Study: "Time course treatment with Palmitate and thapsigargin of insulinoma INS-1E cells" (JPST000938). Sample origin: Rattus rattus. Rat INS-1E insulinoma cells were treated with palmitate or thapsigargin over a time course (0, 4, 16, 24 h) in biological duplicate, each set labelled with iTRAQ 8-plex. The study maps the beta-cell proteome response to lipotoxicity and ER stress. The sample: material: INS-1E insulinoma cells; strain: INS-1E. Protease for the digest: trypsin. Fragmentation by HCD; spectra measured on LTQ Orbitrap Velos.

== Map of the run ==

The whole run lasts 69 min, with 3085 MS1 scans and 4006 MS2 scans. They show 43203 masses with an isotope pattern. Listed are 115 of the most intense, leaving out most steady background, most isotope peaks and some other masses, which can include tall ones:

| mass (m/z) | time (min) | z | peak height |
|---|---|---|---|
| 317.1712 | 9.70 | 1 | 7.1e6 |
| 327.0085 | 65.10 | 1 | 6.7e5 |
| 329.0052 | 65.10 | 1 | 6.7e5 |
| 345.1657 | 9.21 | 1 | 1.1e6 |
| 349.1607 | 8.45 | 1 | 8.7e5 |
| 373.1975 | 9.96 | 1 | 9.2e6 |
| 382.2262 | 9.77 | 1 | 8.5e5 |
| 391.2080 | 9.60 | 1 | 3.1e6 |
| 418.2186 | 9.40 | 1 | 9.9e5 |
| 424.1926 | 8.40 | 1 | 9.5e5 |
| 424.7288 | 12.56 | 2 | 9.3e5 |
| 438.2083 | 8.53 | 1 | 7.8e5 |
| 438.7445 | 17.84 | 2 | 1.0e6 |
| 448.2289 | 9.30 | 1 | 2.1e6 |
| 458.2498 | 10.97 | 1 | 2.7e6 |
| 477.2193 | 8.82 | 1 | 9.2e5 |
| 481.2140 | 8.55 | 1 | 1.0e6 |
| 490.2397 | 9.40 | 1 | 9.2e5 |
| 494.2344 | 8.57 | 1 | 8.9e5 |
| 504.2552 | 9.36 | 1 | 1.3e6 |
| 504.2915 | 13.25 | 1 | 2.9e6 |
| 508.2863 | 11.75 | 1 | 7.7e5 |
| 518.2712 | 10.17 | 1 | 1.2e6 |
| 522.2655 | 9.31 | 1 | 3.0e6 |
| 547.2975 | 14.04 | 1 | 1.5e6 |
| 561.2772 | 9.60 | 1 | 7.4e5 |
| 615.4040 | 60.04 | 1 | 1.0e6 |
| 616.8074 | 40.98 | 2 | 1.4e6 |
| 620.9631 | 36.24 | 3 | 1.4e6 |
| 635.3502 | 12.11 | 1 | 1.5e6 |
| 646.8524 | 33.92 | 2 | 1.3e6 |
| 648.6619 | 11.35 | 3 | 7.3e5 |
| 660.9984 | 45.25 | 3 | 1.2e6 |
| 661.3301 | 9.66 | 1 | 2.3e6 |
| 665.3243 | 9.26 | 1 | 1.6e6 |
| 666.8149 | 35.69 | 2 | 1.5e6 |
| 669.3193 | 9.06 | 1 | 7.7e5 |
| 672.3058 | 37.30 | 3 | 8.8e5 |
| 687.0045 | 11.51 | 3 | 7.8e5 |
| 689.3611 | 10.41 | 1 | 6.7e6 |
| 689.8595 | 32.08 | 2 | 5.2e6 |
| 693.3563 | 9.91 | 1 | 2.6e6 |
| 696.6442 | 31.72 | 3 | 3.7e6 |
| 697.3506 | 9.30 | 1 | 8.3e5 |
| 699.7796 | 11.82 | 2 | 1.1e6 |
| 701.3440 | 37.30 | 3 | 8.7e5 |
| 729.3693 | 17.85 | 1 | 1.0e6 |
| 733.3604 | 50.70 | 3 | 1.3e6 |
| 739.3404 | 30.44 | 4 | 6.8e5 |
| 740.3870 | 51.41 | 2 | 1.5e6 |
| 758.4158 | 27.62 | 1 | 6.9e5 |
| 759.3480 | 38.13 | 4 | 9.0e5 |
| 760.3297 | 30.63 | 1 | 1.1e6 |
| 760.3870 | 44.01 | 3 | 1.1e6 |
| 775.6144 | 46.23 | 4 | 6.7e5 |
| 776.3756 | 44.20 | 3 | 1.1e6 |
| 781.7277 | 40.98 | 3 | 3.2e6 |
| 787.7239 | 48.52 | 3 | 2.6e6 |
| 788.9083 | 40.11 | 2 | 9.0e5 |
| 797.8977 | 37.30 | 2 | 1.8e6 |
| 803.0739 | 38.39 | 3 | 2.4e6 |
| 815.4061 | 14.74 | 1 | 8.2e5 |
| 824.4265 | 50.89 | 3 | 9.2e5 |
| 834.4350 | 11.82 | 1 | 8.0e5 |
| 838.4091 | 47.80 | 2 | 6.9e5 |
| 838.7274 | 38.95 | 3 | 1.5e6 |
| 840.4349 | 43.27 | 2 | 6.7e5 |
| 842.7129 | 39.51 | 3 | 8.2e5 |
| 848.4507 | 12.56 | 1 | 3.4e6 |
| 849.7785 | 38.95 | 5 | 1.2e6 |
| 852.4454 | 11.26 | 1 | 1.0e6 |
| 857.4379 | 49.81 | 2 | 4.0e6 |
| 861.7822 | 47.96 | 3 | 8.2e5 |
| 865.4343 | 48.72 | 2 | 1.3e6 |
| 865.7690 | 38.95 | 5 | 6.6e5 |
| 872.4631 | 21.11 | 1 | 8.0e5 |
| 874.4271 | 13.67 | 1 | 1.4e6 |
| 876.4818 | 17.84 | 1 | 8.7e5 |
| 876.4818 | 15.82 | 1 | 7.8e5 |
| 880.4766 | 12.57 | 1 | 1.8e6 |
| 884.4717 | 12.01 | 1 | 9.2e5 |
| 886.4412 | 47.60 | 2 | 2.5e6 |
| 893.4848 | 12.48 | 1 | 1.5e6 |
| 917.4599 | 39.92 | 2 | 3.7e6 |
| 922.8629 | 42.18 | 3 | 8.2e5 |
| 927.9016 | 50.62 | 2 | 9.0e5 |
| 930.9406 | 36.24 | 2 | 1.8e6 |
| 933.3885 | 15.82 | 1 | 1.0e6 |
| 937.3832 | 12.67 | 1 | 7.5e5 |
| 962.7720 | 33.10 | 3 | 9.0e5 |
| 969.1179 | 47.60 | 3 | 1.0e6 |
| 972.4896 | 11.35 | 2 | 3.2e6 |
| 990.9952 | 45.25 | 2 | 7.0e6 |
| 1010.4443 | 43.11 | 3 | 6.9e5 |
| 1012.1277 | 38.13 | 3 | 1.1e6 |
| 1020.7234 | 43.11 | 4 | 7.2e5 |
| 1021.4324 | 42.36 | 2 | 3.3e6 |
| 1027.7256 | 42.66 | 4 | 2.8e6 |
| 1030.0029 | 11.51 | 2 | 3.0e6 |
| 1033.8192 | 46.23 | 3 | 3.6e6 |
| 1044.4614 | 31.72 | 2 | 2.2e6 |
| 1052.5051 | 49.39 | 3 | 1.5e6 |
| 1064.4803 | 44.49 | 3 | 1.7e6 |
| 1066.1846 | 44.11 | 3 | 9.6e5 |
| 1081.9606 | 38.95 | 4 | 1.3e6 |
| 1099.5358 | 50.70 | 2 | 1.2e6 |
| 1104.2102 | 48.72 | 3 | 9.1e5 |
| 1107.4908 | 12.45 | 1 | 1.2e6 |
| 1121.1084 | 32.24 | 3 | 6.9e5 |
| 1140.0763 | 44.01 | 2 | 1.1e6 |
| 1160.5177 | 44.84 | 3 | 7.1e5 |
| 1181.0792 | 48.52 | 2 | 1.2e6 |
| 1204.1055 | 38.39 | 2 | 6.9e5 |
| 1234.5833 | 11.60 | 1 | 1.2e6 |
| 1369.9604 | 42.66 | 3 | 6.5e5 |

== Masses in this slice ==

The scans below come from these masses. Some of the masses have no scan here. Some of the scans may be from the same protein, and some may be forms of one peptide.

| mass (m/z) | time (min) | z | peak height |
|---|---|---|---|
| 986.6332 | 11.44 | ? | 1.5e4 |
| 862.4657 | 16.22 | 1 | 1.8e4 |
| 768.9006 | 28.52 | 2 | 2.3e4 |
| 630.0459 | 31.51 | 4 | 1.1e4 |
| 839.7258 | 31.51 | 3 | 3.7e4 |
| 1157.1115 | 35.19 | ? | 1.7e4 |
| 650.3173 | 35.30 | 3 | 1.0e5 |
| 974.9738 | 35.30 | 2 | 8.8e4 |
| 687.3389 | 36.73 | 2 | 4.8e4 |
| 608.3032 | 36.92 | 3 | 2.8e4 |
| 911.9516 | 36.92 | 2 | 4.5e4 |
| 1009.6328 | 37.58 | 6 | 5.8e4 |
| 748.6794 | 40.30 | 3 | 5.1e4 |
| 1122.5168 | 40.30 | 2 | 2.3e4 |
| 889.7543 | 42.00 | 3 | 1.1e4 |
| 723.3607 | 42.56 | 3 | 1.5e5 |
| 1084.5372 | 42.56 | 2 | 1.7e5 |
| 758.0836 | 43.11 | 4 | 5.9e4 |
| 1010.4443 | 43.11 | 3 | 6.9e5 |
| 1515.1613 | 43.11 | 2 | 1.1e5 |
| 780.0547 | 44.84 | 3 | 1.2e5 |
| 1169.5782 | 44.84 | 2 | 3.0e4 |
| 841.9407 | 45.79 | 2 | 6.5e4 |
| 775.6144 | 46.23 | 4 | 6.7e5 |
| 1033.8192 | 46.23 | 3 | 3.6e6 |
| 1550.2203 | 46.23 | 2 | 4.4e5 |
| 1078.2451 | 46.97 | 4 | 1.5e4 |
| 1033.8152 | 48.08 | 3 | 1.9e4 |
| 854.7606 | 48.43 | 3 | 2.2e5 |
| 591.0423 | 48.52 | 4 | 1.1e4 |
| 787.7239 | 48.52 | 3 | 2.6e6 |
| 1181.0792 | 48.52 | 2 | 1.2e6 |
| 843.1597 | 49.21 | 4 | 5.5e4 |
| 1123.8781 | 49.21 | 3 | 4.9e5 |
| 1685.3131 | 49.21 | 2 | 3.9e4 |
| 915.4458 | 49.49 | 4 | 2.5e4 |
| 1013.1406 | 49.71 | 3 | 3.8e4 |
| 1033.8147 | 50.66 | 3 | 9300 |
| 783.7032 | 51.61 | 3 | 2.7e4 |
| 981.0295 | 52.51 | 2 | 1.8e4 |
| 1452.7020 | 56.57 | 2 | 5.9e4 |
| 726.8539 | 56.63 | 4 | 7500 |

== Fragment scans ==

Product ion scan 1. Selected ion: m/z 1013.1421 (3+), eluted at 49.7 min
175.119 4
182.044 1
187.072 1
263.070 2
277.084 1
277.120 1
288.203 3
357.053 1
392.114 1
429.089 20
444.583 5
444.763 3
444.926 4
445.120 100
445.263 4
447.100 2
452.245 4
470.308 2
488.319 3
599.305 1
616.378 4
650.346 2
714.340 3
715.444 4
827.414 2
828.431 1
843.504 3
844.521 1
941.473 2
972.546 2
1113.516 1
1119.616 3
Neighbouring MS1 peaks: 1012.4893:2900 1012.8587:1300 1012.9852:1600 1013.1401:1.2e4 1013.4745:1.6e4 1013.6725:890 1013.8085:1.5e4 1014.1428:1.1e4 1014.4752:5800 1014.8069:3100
Candidate sequences:
  (itraq8)-M(ox)FDLNGDGEVDM(ox)EEFEQVQSIIR | 99%
From: Calcium uptake protein 1, mitochondrial (Micu1, Q6P6Q9, Rattus norvegicus)
Ions assigned: 616.378 [y5]; 452.245 [b1]; 175.119 [y1]; 715.444 [y6]; 488.319 [y4]; 714.340 [b3]; 1119.616 [y9]; 288.203 [y2]; 843.504 [y7]; 972.546 [y8]; 941.473 [b5]; 470.308 [y4-H2O]; 650.346 [b3-CH4SO]; 392.114 [DM(ox)E internal]; 1113.516 [b7]; 844.521 [y7 iso1]

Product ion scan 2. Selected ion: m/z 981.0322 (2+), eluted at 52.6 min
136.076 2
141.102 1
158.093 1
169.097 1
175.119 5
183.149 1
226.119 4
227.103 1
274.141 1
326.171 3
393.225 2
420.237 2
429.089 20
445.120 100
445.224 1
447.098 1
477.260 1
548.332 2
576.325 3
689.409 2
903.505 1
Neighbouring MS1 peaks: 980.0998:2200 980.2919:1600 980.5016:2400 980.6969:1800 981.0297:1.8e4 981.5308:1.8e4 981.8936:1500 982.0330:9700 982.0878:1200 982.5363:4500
Candidate sequences:
  (itraq8)-DGVLVDEFGLPQIPAS | 90%
From: Charged multivesicular body protein 5 (Chmp5, Q4QQV8, Rattus norvegicus)
Ions assigned: 576.325 [b3]; 420.237 [b1]; 689.409 [b4]; 548.332 [a3]; 477.260 [b2]; 903.505 [b6]; 274.141 [y3]

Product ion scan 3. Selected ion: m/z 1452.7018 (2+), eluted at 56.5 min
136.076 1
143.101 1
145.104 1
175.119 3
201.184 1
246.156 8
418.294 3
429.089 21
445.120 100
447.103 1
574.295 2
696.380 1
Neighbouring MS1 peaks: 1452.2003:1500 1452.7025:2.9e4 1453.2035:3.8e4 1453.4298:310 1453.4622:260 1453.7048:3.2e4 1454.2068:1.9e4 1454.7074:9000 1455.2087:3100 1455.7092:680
Candidate sequences:
  (itraq8)-IYDDDFFQNLDGVANALDNVDAR | 60%
  anything else | 40%
From: Ubiquitin-like modifier-activating enzyme 1 (Uba1, Q5U300, Rattus norvegicus), if the peptide is right
Ions assigned: 246.156 [y2]; 418.294 [b1]; 175.119 [y1]; 574.295 [y5]; 136.076 [immonium Y]

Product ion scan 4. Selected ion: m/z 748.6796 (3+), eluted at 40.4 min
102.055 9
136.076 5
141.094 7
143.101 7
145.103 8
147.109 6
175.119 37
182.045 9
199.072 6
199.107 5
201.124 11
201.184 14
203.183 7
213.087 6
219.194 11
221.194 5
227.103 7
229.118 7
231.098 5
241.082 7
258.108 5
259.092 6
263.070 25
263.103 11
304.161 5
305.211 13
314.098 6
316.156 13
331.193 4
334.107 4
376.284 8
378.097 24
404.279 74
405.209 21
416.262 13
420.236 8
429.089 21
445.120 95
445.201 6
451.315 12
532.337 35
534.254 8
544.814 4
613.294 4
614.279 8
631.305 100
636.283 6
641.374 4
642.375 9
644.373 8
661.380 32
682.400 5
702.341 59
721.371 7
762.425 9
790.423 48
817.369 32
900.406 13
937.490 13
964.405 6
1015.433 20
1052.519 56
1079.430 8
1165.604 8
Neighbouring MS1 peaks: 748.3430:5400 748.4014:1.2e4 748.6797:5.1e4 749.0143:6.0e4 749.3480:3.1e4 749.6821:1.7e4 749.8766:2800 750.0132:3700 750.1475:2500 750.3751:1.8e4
Candidate sequences:
  (itraq8)-VQEEFDIDM(ox)DAPETER | 99%
From: Calmodulin regulator protein PCP4 (Pcp4, P63055, Rattus norvegicus)
Ions assigned: 631.305 [y5]; 404.279 [b1]; 702.341 [y6]; 1052.519 [b6]; 790.423 [b4]; 175.119 [y1]; 532.337 [b2]; 817.369 [y7]; 661.380 [b3]; 263.070 [DM(ox) internal]; 378.097 [DM(ox)D internal]; 405.209 [y3]; 1015.433 [y9-CH4SO]; 305.211 [intact tag]; 316.156 [y5++]; 900.406 [y8-CH4SO]; 937.490 [b5]; 201.124 [DI-CO internal]; 263.103 [FD internal]; 102.055 [immonium E]; 762.425 [a4]; 614.279 [y5-NH3]; 534.254 [y4]; 1079.430 [y9]; 376.284 [a1]; 1165.604 [b7]; 229.118 [DI internal]; 241.082 [EE-H2O internal]; 227.103 [PE internal]; 259.092 [EE internal]; 964.405 [y8]; 213.087 [ET-H2O internal]; 231.098 [ET internal]; 258.108 [QE internal]; 304.161 [y2]; 199.107 [PE-CO internal]; 613.294 [y5-H2O]; 334.107 [M(ox)DA internal]

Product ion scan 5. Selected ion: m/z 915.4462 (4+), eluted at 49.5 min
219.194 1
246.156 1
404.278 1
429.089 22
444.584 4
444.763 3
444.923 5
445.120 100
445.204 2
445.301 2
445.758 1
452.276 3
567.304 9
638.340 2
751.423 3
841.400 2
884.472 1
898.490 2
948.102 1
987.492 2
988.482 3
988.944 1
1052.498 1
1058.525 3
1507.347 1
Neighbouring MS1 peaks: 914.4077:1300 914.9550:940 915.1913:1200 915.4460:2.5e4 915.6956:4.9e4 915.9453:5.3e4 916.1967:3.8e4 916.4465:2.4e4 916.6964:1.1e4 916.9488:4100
Candidate sequences:
  (itraq8)-VGPDTERIYDDDFFQNLDGVANALDNVDAR | 60%
  anything else | 40%
From: Ubiquitin-like modifier-activating enzyme 1 (Uba1, Q5U300, Rattus norvegicus), if the peptide is right
Ions assigned: 1058.525 [y10]; 987.492 [y9]; 404.278 [b1]; 246.156 [y2]

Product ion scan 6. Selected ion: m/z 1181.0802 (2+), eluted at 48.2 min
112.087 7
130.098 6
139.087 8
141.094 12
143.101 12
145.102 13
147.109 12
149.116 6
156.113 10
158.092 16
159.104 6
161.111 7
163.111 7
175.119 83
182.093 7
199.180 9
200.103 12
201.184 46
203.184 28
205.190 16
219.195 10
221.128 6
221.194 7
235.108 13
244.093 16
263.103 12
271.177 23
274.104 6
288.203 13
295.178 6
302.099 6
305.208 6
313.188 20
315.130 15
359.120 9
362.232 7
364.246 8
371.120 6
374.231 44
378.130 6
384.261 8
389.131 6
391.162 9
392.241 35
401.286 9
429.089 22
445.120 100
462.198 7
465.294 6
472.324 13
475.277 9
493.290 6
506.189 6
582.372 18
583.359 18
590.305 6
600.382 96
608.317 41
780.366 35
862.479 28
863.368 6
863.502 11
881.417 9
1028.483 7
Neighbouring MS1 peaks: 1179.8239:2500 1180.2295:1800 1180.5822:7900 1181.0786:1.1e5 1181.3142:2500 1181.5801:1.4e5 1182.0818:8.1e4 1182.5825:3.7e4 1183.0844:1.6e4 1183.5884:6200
Candidate sequences:
  (itraq8)-STN(deam)GDTFLGGEDFDQALLR | 99%
From: Stress-70 protein, mitochondrial (Hspa9, P48721, Rattus norvegicus)
Ions assigned: 600.382 [y5]; 175.119 [y1]; 608.317 [b3]; 392.241 [b1]; 780.366 [b5]; 862.479 [y7]; 271.177 [y2-NH3]; 313.188 [QAL internal]; 583.359 [y5-NH3]; 158.092 [y1-NH3]; 244.093 [DQ internal]; 315.130 [DQA internal]; 472.324 [y4]; 235.108 [DF-CO internal]; 288.203 [y2]; 200.103 [QA internal]; 263.103 [DF internal]; 401.286 [y3]; 391.162 [FDQ internal]; 881.417 [b6]; 359.120 [GGED internal]; 475.277 [b2-H2O]; 364.246 [a1]; 384.261 [y3-NH3]; 112.087 [immonium R-NH3]; 462.198 [FDQA internal]; 1028.483 [b7]; 378.130 [DFD internal]; 302.099 [GED internal]; 274.104 [TN(deam)G internal]; 590.305 [b3-H2O]; 506.189 [DFDQ internal]; 389.131 [TN(deam)GD internal]; 305.208 [intact tag]; 493.290 [b2]; 465.294 [a2]

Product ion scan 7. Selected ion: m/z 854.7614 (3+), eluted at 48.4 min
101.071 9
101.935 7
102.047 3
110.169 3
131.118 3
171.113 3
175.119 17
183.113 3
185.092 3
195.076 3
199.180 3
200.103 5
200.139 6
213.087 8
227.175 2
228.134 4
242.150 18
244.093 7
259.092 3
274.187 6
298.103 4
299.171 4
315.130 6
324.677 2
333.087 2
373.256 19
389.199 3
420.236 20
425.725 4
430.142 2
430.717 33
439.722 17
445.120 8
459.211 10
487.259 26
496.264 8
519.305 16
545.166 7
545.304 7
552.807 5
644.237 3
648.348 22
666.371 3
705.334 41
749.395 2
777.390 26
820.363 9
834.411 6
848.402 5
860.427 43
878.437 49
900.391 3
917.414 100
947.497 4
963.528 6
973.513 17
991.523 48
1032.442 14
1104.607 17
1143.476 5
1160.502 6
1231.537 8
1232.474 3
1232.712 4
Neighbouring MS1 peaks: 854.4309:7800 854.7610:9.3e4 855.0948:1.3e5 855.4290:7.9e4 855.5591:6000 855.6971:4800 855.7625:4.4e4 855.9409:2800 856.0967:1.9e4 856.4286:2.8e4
Candidate sequences:
  (itraq8)-DVEETLLQVAQDPDC(cam)GDVVR | 99%
From: Phosphatidate cytidylyltransferase, mitochondrial (Tamm41, D3ZKT0, Rattus norvegicus)
Ions assigned: 917.414 [y8]; 878.437 [b5]; 991.523 [b6]; 860.427 [b5-H2O]; 705.334 [y6]; 777.390 [b4]; 648.348 [b3]; 420.236 [b1]; 373.256 [y3]; 242.150 [LQ internal]; 973.513 [b6-H2O]; 175.119 [y1]; 1104.607 [b7]; 519.305 [b2]; 1032.442 [y9]; 459.211 [y8++]; 101.071 [immonium Q]; 820.363 [y7]; 213.087 [DP internal]; 1231.537 [y11]; 545.304 [y5]; 545.166 [PDC(cam)GD internal]; 244.093 [QD internal]; 274.187 [y2]; 315.130 [AQD internal]; 1160.502 [y10]; 834.411 [y15-NH3++]; 200.139 [QV-CO internal]; 963.528 [a6]; 200.103 [AQ internal]; 1143.476 [y10-NH3]; 228.134 [QV internal]; 299.171 [QVA internal]; 900.391 [y8-NH3]; 185.092 [DP-CO internal]; 644.237 [PDC(cam)GDV internal]; 259.092 [EE internal]; 199.180 [LL-CO internal]; 171.113 [VA internal]; 430.142 [PDC(cam)G internal]; 749.395 [a4]; 227.175 [LL internal]; 333.087 [DC(cam)G internal]

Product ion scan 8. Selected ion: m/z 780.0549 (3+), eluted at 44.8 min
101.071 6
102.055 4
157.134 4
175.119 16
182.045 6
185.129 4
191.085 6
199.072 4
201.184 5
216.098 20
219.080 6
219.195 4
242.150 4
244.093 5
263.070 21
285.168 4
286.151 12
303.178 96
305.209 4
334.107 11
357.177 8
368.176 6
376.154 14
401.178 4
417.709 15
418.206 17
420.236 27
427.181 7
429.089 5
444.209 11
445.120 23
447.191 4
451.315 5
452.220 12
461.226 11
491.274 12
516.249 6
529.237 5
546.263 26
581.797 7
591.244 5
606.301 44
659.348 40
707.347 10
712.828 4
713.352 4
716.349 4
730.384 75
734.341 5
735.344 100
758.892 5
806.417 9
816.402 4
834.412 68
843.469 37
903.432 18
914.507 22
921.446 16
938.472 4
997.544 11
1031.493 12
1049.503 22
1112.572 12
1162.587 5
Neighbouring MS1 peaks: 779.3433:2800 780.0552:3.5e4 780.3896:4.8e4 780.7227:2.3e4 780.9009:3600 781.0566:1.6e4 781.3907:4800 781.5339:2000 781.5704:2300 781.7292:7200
Candidate sequences:
  (itraq8)-DADEVSQLDM(ox)ALALQDQR | 99%
From: F-box only protein 30 (Fbxo30, Q5XI67, Rattus norvegicus)
Ions assigned: 735.344 [b4]; 303.178 [y2]; 730.384 [y6]; 834.412 [b5]; 606.301 [b3]; 659.348 [y5]; 843.469 [y7]; 420.236 [b1]; 546.263 [y4]; 1049.503 [b7]; 914.507 [y8]; 263.070 [DM(ox) internal]; 216.098 [SQ internal]; 903.432 [b6-H2O]; 418.206 [y3]; 921.446 [b6]; 175.119 [y1]; 376.154 [LDM(ox) internal]; 1112.572 [y10-CH4SO]; 491.274 [b2]; 286.151 [y2-NH3]; 1031.493 [b7-H2O]; 997.544 [y9-CH4SO]; 444.209 [EVSQ internal]; 334.107 [DM(ox)A internal]; 707.347 [a4]; 806.417 [a5]; 357.177 [QLD internal]; 101.071 [immonium Q]; 191.085 [M(ox)A-CO internal]; 219.080 [M(ox)A internal]; 1162.587 [b8]; 529.237 [y4-NH3]; 244.093 [QD internal]; 157.134 [AL-CO internal]; 185.129 [AL internal]; 242.150 [QL internal]; 447.191 [LDM(ox)A internal]; 305.209 [intact tag]; 816.402 [b5-H2O]; 102.055 [immonium E]; 401.178 [y3-NH3]; 285.168 [y2-H2O]; 713.352 [y6-NH3]

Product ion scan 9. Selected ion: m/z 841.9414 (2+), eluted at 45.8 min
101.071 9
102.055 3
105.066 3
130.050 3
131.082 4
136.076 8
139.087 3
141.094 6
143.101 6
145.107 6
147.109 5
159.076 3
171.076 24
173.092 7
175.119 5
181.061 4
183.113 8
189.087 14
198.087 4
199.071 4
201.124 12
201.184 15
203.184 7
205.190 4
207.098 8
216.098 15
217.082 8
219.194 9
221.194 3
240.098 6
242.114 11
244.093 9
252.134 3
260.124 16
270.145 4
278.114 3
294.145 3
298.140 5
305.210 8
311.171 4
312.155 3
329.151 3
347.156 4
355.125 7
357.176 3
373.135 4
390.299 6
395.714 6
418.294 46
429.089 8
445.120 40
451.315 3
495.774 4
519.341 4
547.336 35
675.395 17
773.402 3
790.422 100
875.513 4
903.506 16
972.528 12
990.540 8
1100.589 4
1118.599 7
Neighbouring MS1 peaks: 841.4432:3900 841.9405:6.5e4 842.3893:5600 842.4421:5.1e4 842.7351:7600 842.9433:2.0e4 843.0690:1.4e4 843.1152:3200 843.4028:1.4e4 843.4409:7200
Candidate sequences:
  (itraq8)-LEQDISQVTSATS | 99%
From: UPF0449 protein C19orf25 homolog (Q6AY72, Rattus norvegicus)
Ions assigned: 790.422 [b4]; 418.294 [b1]; 547.336 [b2]; 675.395 [b3]; 903.506 [b5]; 260.124 [y3-H2O]; 216.098 [SQ internal]; 189.087 [y2-H2O]; 201.124 [IS internal]; 972.528 [b6-H2O]; 244.093 [QD internal]; 101.071 [immonium Q]; 305.210 [intact tag]; 207.098 [y2]; 183.113 [IS-H2O internal]; 990.540 [b6]; 355.125 [EQD-H2O internal]; 173.092 [AT internal]; 1118.599 [b7]; 390.299 [a1]; 347.156 [y4-H2O]; 519.341 [a2]; 875.513 [a5]; 1100.589 [b7-H2O]; 373.135 [EQD internal]; 198.087 [SQ-H2O internal]; 131.082 [SA-CO internal]; 102.055 [immonium E]; 773.402 [b4-NH3]; 357.176 [QDI internal]; 159.076 [SA internal]

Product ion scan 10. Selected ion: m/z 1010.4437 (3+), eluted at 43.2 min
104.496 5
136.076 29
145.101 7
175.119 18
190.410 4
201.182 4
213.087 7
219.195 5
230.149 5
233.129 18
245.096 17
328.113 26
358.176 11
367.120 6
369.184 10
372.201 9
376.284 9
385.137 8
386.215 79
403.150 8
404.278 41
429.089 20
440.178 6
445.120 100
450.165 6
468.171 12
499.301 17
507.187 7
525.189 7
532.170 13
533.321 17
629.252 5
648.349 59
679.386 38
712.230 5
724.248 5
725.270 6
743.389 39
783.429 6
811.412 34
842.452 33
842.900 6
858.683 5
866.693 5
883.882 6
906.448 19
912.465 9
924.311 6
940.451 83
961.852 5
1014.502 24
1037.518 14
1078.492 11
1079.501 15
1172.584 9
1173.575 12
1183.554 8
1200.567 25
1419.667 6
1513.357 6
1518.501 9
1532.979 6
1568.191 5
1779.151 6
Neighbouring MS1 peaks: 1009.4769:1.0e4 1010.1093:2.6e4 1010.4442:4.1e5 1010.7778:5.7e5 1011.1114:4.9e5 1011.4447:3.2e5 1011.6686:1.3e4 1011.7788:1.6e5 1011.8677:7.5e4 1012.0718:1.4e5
Candidate sequences:
  (itraq8)-VEDYEPYPDDGM(ox)GYGDYPM(ox)LPNR | 99%
From: NADH dehydrogenase [ubiquinone] 1 beta subcomplex subunit 8, mitochondrial (Ndufb8, B2RYS8, Rattus norvegicus)
Ions assigned: 940.451 [b5]; 386.215 [y3]; 648.349 [b3]; 404.278 [b1]; 743.389 [y6]; 679.386 [y6-CH4SO]; 811.412 [b4]; 842.452 [y7-CH4SO]; 136.076 [immonium Y]; 328.113 [PDD internal]; 1200.567 [b7]; 1014.502 [y9-CH4SO]; 906.448 [y7]; 175.119 [y1]; 533.321 [b2]; 499.301 [y4]; 245.096 [PM(ox) internal]; 1037.518 [b6]; 532.170 [PDDGM(ox) internal]; 1173.575 [a7 iso1]; 1078.492 [y9]; 358.176 [PYP internal]; 369.184 [y3-NH3]; 912.465 [a5]; 376.284 [a1]; 1172.584 [a7]; 372.201 [y6++]; 385.137 [PDDG internal]; 213.087 [PD internal]

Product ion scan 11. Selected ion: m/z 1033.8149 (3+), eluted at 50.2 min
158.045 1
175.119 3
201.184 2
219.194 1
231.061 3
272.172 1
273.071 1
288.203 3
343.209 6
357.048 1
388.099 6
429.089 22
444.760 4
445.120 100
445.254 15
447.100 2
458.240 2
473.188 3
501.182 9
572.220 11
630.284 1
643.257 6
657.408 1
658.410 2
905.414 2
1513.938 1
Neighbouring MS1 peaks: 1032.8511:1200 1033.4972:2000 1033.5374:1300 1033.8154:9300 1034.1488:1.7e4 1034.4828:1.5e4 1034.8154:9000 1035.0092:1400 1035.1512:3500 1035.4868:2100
Candidate sequences:
  (ac)-DDDIAALVVDNGSGM(ox)C(cam)K(itraq8)AGFAGDDAPR | 90%
From: Actin, cytoplasmic 1 (Actb, P60711, Rattus norvegicus)
Ions assigned: 572.220 [b5]; 501.182 [b4]; 643.257 [b6]; 388.099 [b3]; 343.209 [y3]; 473.188 [a4]; 175.119 [y1]; 458.240 [y4]; 905.414 [y9]; 272.172 [y2]; 273.071 [b2]; 158.045 [b1]; 630.284 [y6]

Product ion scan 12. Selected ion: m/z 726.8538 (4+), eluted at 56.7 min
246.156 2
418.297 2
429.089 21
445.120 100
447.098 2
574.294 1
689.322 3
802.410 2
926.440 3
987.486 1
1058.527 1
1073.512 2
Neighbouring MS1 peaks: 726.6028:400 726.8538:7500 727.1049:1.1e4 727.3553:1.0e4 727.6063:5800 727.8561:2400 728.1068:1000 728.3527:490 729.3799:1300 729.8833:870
Candidate sequences:
  (itraq8)-IYDDDFFQNLDGVANALDNVDAR | 90%
From: Ubiquitin-like modifier-activating enzyme 1 (Uba1, Q5U300, Rattus norvegicus)
Ions assigned: 689.322 [y6]; 926.440 [b5]; 246.156 [y2]; 802.410 [y7]; 418.297 [b1]; 1073.512 [b6]; 574.294 [y5]; 1058.527 [y10]; 987.486 [y9]

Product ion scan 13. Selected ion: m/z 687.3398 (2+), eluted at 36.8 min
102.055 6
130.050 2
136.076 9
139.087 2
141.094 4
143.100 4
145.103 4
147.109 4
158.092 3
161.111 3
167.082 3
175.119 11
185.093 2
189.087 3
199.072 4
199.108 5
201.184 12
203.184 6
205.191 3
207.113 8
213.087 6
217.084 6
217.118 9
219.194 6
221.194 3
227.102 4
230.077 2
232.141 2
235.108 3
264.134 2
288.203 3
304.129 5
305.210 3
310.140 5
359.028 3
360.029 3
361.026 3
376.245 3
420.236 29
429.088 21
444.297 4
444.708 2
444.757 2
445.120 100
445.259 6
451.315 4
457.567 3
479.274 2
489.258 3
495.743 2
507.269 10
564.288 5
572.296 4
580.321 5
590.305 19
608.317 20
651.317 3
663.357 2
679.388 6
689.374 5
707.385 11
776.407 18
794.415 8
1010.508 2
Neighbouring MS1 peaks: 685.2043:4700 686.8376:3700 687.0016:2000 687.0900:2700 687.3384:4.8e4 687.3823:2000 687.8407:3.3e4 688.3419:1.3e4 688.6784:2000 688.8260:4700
Candidate sequences:
  (itraq8)-DSTVSFSETP | 99%
From: FAS-associated death domain protein (Fadd, Q8R2E7, Rattus norvegicus)
Ions assigned: 420.236 [b1]; 608.317 [b3]; 590.305 [b3-H2O]; 776.407 [b5-H2O]; 707.385 [b4]; 507.269 [b2]; 217.118 [y2]; 794.415 [b5]; 102.055 [immonium E]; 679.388 [a4]; 199.108 [y2-H2O]; 689.374 [b4-H2O]; 580.321 [a3]; 489.258 [b2-H2O]; 305.210 [intact tag]; 1010.508 [b7-H2O]; 479.274 [a2]

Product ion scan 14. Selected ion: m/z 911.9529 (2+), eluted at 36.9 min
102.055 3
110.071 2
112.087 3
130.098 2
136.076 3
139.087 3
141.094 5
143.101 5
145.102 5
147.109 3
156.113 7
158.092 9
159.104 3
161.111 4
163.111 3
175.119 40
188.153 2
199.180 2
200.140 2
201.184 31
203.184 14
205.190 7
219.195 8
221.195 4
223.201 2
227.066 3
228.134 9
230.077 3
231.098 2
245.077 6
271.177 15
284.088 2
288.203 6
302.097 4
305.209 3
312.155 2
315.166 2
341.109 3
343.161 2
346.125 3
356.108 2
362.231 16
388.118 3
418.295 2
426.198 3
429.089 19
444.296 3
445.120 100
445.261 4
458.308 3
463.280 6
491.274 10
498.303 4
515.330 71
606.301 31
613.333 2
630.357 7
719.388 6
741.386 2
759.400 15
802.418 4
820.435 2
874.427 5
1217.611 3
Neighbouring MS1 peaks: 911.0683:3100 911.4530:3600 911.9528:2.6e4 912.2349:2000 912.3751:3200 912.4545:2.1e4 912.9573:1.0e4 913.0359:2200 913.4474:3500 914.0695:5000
Candidate sequences:
  (itraq8)-GEDLTEDEDGGIIR | 99%
From: Peptidyl-prolyl cis-trans isomerase FKBP4 (Fkbp4, Q9QVC8, Rattus norvegicus)
Ions assigned: 515.330 [y5]; 175.119 [y1]; 606.301 [b3]; 362.231 [b1]; 271.177 [y2-NH3]; 759.400 [y7]; 491.274 [b2]; 228.134 [GGI internal]; 158.092 [y1-NH3]; 630.357 [y6]; 288.203 [y2]; 463.280 [a2]; 719.388 [b4]; 245.077 [ED internal]; 874.427 [y8]; 802.418 [b5-H2O]; 302.097 [EDG internal]; 498.303 [y5-NH3]; 230.077 [DGG internal]; 102.055 [immonium E]; 227.066 [ED-H2O internal]; 458.308 [y4]; 1217.611 [y11]; 346.125 [TED internal]; 305.209 [intact tag]; 112.087 [immonium R-NH3]; 820.435 [b5]; 613.333 [y6-NH3]; 741.386 [y7-H2O]; 343.161 [DGGI internal]; 284.088 [EDG-H2O internal]; 231.098 [TE internal]

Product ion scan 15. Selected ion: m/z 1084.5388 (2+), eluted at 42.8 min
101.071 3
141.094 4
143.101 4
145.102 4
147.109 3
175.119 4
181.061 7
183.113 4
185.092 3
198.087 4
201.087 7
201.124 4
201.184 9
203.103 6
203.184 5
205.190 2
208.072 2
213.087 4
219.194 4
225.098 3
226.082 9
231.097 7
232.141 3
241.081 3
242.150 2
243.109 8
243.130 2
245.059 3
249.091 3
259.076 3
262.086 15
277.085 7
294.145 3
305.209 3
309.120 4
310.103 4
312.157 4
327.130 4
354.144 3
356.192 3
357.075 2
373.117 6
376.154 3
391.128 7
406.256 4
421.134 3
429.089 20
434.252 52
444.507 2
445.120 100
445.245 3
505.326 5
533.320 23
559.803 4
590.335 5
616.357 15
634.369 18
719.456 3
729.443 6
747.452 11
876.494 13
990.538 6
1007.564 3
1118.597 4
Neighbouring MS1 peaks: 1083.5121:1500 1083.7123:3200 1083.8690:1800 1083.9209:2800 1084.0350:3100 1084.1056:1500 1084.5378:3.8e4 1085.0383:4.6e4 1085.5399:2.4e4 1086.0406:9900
Candidate sequences:
  (itraq8)-EVTLENQLQNM(ox)EVTEA | 90%
From: Serine--tRNA ligase, cytoplasmic (Sars1, Q6P799, Rattus norvegicus)
Ions assigned: 434.252 [b1]; 533.320 [b2]; 634.369 [b3]; 616.357 [b3-H2O]; 876.494 [b5]; 747.452 [b4]; 391.128 [NM(ox)E internal]; 201.087 [y2-H2O]; 373.117 [NM(ox)E-H2O internal]; 990.538 [b6]; 729.443 [b4-H2O]; 505.326 [a2]; 1118.597 [b7]; 406.256 [a1]; 719.456 [a4]; 305.209 [intact tag]; 376.154 [M(ox)EV internal]; 101.071 [immonium Q]; 356.192 [NQL internal]

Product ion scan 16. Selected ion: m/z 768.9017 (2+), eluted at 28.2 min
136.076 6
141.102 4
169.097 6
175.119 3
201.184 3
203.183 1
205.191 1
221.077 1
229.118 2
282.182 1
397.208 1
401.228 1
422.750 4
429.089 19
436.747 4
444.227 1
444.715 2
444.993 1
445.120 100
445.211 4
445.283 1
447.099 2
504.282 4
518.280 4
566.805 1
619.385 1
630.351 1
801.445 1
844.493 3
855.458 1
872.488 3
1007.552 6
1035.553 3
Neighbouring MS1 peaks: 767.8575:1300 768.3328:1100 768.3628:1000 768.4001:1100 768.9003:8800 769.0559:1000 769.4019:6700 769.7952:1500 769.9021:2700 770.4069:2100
Candidate sequences: no peptide assigned

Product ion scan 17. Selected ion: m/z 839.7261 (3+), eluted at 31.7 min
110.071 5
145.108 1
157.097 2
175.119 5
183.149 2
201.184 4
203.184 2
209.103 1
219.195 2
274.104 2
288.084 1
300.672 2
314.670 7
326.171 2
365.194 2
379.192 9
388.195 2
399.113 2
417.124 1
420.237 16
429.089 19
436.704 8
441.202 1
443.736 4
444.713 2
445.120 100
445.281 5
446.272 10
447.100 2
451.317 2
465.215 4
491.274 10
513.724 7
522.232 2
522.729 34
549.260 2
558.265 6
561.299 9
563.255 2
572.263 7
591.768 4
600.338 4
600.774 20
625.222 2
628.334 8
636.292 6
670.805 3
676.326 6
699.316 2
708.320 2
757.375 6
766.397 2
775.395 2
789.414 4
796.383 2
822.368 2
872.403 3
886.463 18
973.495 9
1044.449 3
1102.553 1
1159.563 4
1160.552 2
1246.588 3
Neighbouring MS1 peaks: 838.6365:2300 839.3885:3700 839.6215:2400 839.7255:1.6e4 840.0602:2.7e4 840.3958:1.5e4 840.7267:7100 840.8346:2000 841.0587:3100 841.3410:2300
Candidate sequences:
  (itraq8)-DAHEN(deam)GDVGASGESPLDDTAVR | 99%
From: Golgi-associated PDZ and coiled-coil motif-containing protein (Gopc, A0A8I5ZTW6, Rattus norvegicus)
Ions assigned: 522.729 [b7++]; 600.774 [b9++]; 886.463 [y8]; 420.237 [b1]; 491.274 [b2]; 446.272 [y4]; 973.495 [y9]; 379.192 [b4++]; 561.299 [y5]; 628.334 [b3]; 436.704 [b5++]; 513.724 [b7-H2O++]; 314.670 [b3++]; 572.263 [b8++]; 676.326 [y6]; 636.292 [b10++]; 757.375 [b4]; 175.119 [y1]; 110.071 [immonium H]; 443.736 [y8++]; 789.414 [y7]; 465.215 [b6++]; 600.338 [a3]; 1159.563 [y11]; 591.768 [b9-H2O++]; 1044.449 [b7]; 670.805 [b11-H2O++]; 872.403 [b5]; 1246.588 [y12]; 699.316 [b12-H2O++]; 274.104 [SGE internal]; 326.171 [PLD internal]; 563.255 [b8-H2O++]; 708.320 [b12++]; 1160.552 [y11 iso1]; 157.097 [VG internal]; 288.084 [N(deam)GD internal]; 417.124 [EN(deam)GD internal]; 441.202 [PLDD internal]; 209.103 [AH internal]

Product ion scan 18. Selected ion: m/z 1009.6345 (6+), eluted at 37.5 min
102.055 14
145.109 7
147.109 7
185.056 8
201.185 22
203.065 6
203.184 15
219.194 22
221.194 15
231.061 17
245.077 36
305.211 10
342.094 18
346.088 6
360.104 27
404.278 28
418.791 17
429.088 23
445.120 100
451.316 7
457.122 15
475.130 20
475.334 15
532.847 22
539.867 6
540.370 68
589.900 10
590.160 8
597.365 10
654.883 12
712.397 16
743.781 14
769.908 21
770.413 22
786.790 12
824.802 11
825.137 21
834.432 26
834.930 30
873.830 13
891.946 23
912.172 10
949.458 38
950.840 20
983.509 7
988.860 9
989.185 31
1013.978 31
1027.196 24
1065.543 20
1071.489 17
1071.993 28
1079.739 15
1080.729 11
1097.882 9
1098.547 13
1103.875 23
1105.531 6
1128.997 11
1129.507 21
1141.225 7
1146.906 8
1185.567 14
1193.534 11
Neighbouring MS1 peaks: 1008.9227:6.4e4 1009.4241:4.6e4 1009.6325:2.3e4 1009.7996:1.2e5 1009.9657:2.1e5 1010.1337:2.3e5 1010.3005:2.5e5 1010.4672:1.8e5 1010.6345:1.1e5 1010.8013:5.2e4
Candidate sequences: not identified

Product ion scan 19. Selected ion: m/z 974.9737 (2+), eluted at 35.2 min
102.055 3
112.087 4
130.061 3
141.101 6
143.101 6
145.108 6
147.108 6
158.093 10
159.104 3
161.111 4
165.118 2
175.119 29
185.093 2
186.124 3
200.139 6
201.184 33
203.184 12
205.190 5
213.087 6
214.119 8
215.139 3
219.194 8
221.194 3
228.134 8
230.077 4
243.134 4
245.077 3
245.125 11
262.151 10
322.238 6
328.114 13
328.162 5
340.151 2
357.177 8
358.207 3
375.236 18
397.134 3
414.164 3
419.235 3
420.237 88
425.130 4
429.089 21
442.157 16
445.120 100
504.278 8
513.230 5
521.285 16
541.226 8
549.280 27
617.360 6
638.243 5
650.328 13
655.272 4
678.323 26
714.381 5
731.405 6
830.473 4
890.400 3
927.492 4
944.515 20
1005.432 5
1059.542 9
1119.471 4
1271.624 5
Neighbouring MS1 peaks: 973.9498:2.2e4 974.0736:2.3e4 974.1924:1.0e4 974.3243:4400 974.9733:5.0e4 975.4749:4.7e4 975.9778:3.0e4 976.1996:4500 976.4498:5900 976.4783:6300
Candidate sequences:
  (itraq8)-DEEPDDNVNIEISR | 99%
From: Similar to human chromosome 5 open reading frame 15 (C10h5orf15, D3ZQ77, Rattus norvegicus)
Ions assigned: 420.237 [b1]; 175.119 [y1]; 549.280 [b2]; 678.323 [b3]; 944.515 [y8]; 375.236 [y3]; 521.285 [a2]; 442.157 [PDDN internal]; 328.114 [PDD internal]; 650.328 [a3]; 245.125 [y2-NH3]; 158.093 [y1-NH3]; 262.151 [y2]; 1059.542 [y9]; 541.226 [PDDNV internal]; 357.177 [NIE internal]; 214.119 [NV internal]; 228.134 [NI internal]; 504.278 [y4]; 731.405 [y6]; 617.360 [y5]; 200.139 [NI-CO internal]; 213.087 [PD internal]; 1005.432 [b6]; 714.381 [y6-NH3]; 328.162 [NVN internal]; 1271.624 [y11]; 1119.471 [b7]; 243.134 [IE internal]; 230.077 [DN internal]; 927.492 [y8-NH3]; 112.087 [immonium R-NH3]; 655.272 [PDDNVN internal]; 830.473 [y7]; 215.139 [IE-CO internal]; 890.400 [b5]; 186.124 [NV-CO internal]; 358.207 [y3-NH3]; 102.055 [immonium E]; 185.093 [PD-CO internal]

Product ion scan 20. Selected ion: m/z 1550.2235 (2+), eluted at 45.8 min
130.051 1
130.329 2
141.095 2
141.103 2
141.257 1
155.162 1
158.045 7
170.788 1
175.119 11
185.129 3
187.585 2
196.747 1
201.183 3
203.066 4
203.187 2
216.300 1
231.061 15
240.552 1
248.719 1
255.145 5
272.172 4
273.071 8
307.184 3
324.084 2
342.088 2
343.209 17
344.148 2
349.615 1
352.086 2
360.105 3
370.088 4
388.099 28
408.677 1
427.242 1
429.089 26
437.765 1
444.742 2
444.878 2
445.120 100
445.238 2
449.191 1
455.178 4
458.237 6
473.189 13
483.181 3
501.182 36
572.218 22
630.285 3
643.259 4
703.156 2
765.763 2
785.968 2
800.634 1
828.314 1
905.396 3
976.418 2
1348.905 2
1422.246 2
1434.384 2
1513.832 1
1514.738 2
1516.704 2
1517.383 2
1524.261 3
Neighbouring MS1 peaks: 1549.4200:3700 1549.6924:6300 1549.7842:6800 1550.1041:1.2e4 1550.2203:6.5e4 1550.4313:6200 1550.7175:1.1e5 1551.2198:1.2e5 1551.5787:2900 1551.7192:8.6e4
Same neutral mass as scan 11, in a different charge state, but 4 min earlier. Shared peaks include that scan's b4, b5, b6, y1, y2, y3, y4 and y6.
Candidate sequences:
  (ac)-DDDIAALVVDNGSGM(ox)C(cam)K(itraq8)AGFAGDDAPR | 99%
From: Actin, cytoplasmic 1 (Actb, P60711, Rattus norvegicus)
Ions assigned: 501.182 [b4]; 388.099 [b3]; 572.218 [b5]; 343.209 [y3]; 231.061 [DD internal]; 473.189 [a4]; 175.119 [y1]; 273.071 [b2]; 158.045 [b1]; 458.237 [y4]; 255.145 [y2-NH3]; 370.088 [b3-H2O]; 203.066 [DD-CO internal]; 643.259 [b6]; 272.172 [y2]; 483.181 [b4-H2O]; 185.129 [IA internal]; 360.105 [a3]; 630.285 [y6]; 344.148 [DDI internal]; 130.051 [a1]

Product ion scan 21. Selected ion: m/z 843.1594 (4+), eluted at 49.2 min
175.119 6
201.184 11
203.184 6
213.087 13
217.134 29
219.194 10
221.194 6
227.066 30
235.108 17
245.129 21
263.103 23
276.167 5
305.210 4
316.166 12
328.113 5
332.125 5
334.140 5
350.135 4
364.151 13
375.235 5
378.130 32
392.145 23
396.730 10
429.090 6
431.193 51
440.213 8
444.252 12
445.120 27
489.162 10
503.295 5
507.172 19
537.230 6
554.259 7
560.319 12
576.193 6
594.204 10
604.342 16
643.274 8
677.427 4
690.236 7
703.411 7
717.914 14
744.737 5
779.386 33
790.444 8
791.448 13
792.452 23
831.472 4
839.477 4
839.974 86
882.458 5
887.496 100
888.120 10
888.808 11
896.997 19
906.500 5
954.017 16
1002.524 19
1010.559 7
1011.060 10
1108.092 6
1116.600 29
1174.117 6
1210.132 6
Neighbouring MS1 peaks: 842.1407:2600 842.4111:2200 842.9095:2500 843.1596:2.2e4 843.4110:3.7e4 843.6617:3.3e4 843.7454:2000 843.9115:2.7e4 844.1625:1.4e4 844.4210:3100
Candidate sequences:
  (ac)-SDFDSNPFADPDLNNPFK(itraq8)DPSVTQVTR | 99%
From: Secretory carrier-associated membrane protein 1 (Scamp1, P56603, Rattus norvegicus)
Ions assigned: 887.496 [y8]; 839.974 [y12++]; 431.193 [PFAD internal]; 378.130 [DFD internal]; 227.066 [b2-H2O]; 1116.600 [y17++]; 217.134 [PF-CO internal]; 792.452 [PFK(itraq8)D internal]; 263.103 [DF internal]; 392.145 [b3]; 245.129 [PF internal]; 1002.524 [y9]; 896.997 [y13++]; 507.172 [b4]; 235.108 [DF-CO internal]; 954.017 [y14++]; 604.342 [y5]; 717.914 [y10++]; 213.087 [DP internal]; 364.151 [a3]; 791.448 [y11++]; 316.166 [PFA internal]; 560.319 [y12+++]; 444.252 [y8++]; 489.162 [b4-H2O]; 594.204 [b5]; 1011.060 [y15++ iso1]; 790.444 [y7]; 440.213 [PDLN internal]; 643.274 [PFADPD internal]; 690.236 [b6-H2O]; 1010.559 [y15++]; 554.259 [PDLNN internal]; 703.411 [y6]; 576.193 [b5-H2O]; 1108.092 [y17-NH3++]; 175.119 [y1]; 1174.117 [y18++]; 503.295 [y4]; 744.737 [y17+++]; 328.113 [DPD internal]; 332.125 [FDS-H2O internal]; 375.235 [y3]; 276.167 [y2]; 334.140 [FAD internal]; 305.210 [intact tag]; 677.427 [PFK(itraq8) internal]; 350.135 [FDS internal]

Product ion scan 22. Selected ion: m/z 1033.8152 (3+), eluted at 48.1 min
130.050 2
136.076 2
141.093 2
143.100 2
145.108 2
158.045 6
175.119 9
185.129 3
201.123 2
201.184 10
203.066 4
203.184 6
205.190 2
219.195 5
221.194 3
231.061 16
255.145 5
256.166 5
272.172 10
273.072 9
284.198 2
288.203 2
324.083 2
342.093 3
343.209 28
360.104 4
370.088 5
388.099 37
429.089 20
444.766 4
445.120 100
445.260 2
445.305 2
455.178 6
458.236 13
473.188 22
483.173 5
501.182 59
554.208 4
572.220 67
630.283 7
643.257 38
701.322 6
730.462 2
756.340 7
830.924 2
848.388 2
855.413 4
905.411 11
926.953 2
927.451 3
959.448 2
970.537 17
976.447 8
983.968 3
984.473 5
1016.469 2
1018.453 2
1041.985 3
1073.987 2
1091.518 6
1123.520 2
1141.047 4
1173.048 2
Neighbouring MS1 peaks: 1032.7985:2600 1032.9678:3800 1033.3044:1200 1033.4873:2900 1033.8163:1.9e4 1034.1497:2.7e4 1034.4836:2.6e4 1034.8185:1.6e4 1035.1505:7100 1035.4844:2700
Same precursor as scan 11, but 2 min earlier. Recurring here: that scan's b5, b6, y1, y2, y3, y4, y6 and y9.
Candidate sequences:
  (ac)-DDDIAALVVDNGSGM(ox)C(cam)K(itraq8)AGFAGDDAPR | 99%
From: Actin, cytoplasmic 1 (Actb, P60711, Rattus norvegicus)
Ions assigned: 572.220 [b5]; 501.182 [b4]; 643.257 [b6]; 388.099 [b3]; 343.209 [y3]; 473.188 [a4]; 231.061 [DD internal]; 458.236 [y4]; 905.411 [y9]; 272.172 [y2]; 175.119 [y1]; 273.072 [b2]; 976.447 [y10]; 756.340 [b7]; 630.283 [y6]; 158.045 [b1]; 701.322 [y7]; 370.088 [b3-H2O]; 256.166 [IAA internal]; 255.145 [y2-NH3]; 483.173 [b4-H2O]; 203.066 [DD-CO internal]; 554.208 [b5-H2O]; 855.413 [b8]; 360.104 [a3]; 185.129 [IA internal]; 848.388 [y8]; 130.050 [a1]; 284.198 [ALV internal]

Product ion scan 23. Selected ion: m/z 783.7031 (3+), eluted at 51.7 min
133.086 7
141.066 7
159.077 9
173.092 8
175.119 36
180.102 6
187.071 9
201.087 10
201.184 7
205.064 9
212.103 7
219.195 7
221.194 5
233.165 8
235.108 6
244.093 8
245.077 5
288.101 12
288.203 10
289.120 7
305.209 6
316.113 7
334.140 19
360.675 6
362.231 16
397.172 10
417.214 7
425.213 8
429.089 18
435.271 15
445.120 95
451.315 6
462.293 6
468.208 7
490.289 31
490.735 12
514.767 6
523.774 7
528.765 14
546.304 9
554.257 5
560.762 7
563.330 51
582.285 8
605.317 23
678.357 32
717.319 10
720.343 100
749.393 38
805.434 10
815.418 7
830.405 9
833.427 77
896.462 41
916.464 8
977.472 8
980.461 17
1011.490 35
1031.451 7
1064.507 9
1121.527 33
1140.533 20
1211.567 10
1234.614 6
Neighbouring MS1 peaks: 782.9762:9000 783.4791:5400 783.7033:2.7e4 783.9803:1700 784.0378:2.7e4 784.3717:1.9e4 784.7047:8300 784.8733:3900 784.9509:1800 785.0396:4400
Candidate sequences:
  (itraq8)-GQN(deam)DLM(ox)GTAEDFADQFLR | 99%
From: Surfeit locus protein 1 (Surf4, A0A8L2UMZ7, Rattus norvegicus)
Ions assigned: 720.343 [b4]; 833.427 [b5]; 563.330 [y4]; 896.462 [y7]; 749.393 [y6]; 175.119 [y1]; 1011.490 [y8]; 678.357 [y5]; 490.289 [b2]; 605.317 [b3]; 1140.533 [y9]; 334.140 [DFA internal]; 980.461 [b6]; 362.231 [b1]; 435.271 [y3]; 288.203 [y2]; 1211.567 [y10]; 805.434 [a5]; 201.087 [AE internal]; 187.071 [AD internal]; 546.304 [y4-NH3]; 205.064 [M(ox)G internal]; 159.077 [GT internal]; 916.464 [b6-CH4SO]; 244.093 [QN(deam) internal]; 173.092 [TA internal]; 815.418 [b5-H2O]; 141.066 [GT-H2O internal]; 316.113 [AED internal]; 305.209 [intact tag]; 462.293 [a2]; 245.077 [ED internal]

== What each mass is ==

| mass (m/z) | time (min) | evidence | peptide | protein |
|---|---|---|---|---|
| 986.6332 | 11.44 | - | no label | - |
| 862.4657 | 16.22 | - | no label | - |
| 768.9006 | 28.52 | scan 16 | no label | - |
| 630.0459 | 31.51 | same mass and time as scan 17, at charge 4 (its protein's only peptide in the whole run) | (itraq8)-DAHEN(deam)GDVGASGESPLDDTAVR | Gopc (rests on one peptide) |
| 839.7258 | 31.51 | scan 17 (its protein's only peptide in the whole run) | (itraq8)-DAHEN(deam)GDVGASGESPLDDTAVR | Gopc (rests on one peptide) |
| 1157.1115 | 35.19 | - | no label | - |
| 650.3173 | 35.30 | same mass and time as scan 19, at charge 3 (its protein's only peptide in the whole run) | (itraq8)-DEEPDDNVNIEISR | C10h5orf15 (rests on one peptide) |
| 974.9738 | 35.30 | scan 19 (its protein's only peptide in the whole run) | (itraq8)-DEEPDDNVNIEISR | C10h5orf15 (rests on one peptide) |
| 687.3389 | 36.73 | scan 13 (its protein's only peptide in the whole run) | (itraq8)-DSTVSFSETP | Fadd (rests on one peptide) |
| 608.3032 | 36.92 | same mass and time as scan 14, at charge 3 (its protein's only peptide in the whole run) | (itraq8)-GEDLTEDEDGGIIR | Fkbp4 (rests on one peptide) |
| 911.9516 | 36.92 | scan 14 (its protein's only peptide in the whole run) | (itraq8)-GEDLTEDEDGGIIR | Fkbp4 (rests on one peptide) |
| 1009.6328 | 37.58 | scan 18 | no label | - |
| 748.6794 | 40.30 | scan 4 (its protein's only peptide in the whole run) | (itraq8)-VQEEFDIDM(ox)DAPETER | Pcp4 (rests on one peptide) |
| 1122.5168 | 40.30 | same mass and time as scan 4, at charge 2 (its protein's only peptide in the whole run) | (itraq8)-VQEEFDIDM(ox)DAPETER | Pcp4 (rests on one peptide) |
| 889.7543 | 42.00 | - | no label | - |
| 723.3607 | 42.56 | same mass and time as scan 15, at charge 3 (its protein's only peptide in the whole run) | (itraq8)-EVTLENQLQNM(ox)EVTEA | Sars1 (rests on one peptide) |
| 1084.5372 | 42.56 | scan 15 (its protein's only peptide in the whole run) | (itraq8)-EVTLENQLQNM(ox)EVTEA | Sars1 (rests on one peptide) |
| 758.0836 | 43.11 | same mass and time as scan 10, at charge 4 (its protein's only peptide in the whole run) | (itraq8)-VEDYEPYPDDGM(ox)GYGDYPM(ox)LPNR | Ndufb8 (rests on one peptide) |
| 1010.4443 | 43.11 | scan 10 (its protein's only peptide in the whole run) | (itraq8)-VEDYEPYPDDGM(ox)GYGDYPM(ox)LPNR | Ndufb8 (rests on one peptide) |
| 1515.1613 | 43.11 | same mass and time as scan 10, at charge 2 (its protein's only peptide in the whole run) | (itraq8)-VEDYEPYPDDGM(ox)GYGDYPM(ox)LPNR | Ndufb8 (rests on one peptide) |
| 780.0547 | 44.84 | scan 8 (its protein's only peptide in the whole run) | (itraq8)-DADEVSQLDM(ox)ALALQDQR | Fbxo30 (rests on one peptide) |
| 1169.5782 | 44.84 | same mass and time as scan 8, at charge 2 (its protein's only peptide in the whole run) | (itraq8)-DADEVSQLDM(ox)ALALQDQR | Fbxo30 (rests on one peptide) |
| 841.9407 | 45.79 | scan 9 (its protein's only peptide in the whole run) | (itraq8)-LEQDISQVTSATS | UPF0449 protein C19orf25 homolog (Q6AY72) (rests on one peptide) |
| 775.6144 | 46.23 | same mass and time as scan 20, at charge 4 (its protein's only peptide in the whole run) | (ac)-DDDIAALVVDNGSGM(ox)C(cam)K(itraq8)AGFAGDDAPR | Actb (rests on one peptide) |
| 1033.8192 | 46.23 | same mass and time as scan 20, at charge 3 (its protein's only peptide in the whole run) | (ac)-DDDIAALVVDNGSGM(ox)C(cam)K(itraq8)AGFAGDDAPR | Actb (rests on one peptide) |
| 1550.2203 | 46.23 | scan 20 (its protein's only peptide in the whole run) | (ac)-DDDIAALVVDNGSGM(ox)C(cam)K(itraq8)AGFAGDDAPR | Actb (rests on one peptide) |
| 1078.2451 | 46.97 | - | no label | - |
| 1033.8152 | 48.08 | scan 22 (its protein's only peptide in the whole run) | (ac)-DDDIAALVVDNGSGM(ox)C(cam)K(itraq8)AGFAGDDAPR | Actb (rests on one peptide) |
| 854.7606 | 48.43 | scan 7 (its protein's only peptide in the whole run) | (itraq8)-DVEETLLQVAQDPDC(cam)GDVVR | Tamm41 (rests on one peptide) |
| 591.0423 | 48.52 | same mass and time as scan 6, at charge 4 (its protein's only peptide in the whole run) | (itraq8)-STN(deam)GDTFLGGEDFDQALLR | Hspa9 (rests on one peptide) |
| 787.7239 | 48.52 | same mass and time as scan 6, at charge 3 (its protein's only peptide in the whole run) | (itraq8)-STN(deam)GDTFLGGEDFDQALLR | Hspa9 (rests on one peptide) |
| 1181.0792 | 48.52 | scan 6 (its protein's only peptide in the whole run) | (itraq8)-STN(deam)GDTFLGGEDFDQALLR | Hspa9 (rests on one peptide) |
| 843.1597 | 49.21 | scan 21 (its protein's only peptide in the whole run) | (ac)-SDFDSNPFADPDLNNPFK(itraq8)DPSVTQVTR | Scamp1 (rests on one peptide) |
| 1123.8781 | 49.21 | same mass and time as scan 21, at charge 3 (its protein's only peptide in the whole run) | (ac)-SDFDSNPFADPDLNNPFK(itraq8)DPSVTQVTR | Scamp1 (rests on one peptide) |
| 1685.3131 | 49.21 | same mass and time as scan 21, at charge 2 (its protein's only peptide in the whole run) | (ac)-SDFDSNPFADPDLNNPFK(itraq8)DPSVTQVTR | Scamp1 (rests on one peptide) |
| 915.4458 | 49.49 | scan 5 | (itraq8)-VGPDTERIYDDDFFQNLDGVANALDNVDAR (uncertain) | Uba1, if the peptide is right |
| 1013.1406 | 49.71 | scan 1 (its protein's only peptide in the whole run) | (itraq8)-M(ox)FDLNGDGEVDM(ox)EEFEQVQSIIR | Micu1 (rests on one peptide) |
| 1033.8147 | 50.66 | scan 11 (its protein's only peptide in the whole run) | (ac)-DDDIAALVVDNGSGM(ox)C(cam)K(itraq8)AGFAGDDAPR | Actb (rests on one peptide) |
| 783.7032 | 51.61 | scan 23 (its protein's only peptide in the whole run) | (itraq8)-GQN(deam)DLM(ox)GTAEDFADQFLR | Surf4 (rests on one peptide) |
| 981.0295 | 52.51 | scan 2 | (itraq8)-DGVLVDEFGLPQIPAS | Chmp5 |
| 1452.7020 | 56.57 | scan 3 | (itraq8)-IYDDDFFQNLDGVANALDNVDAR (uncertain) | Uba1, if the peptide is right |
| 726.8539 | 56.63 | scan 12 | (itraq8)-IYDDDFFQNLDGVANALDNVDAR | Uba1 |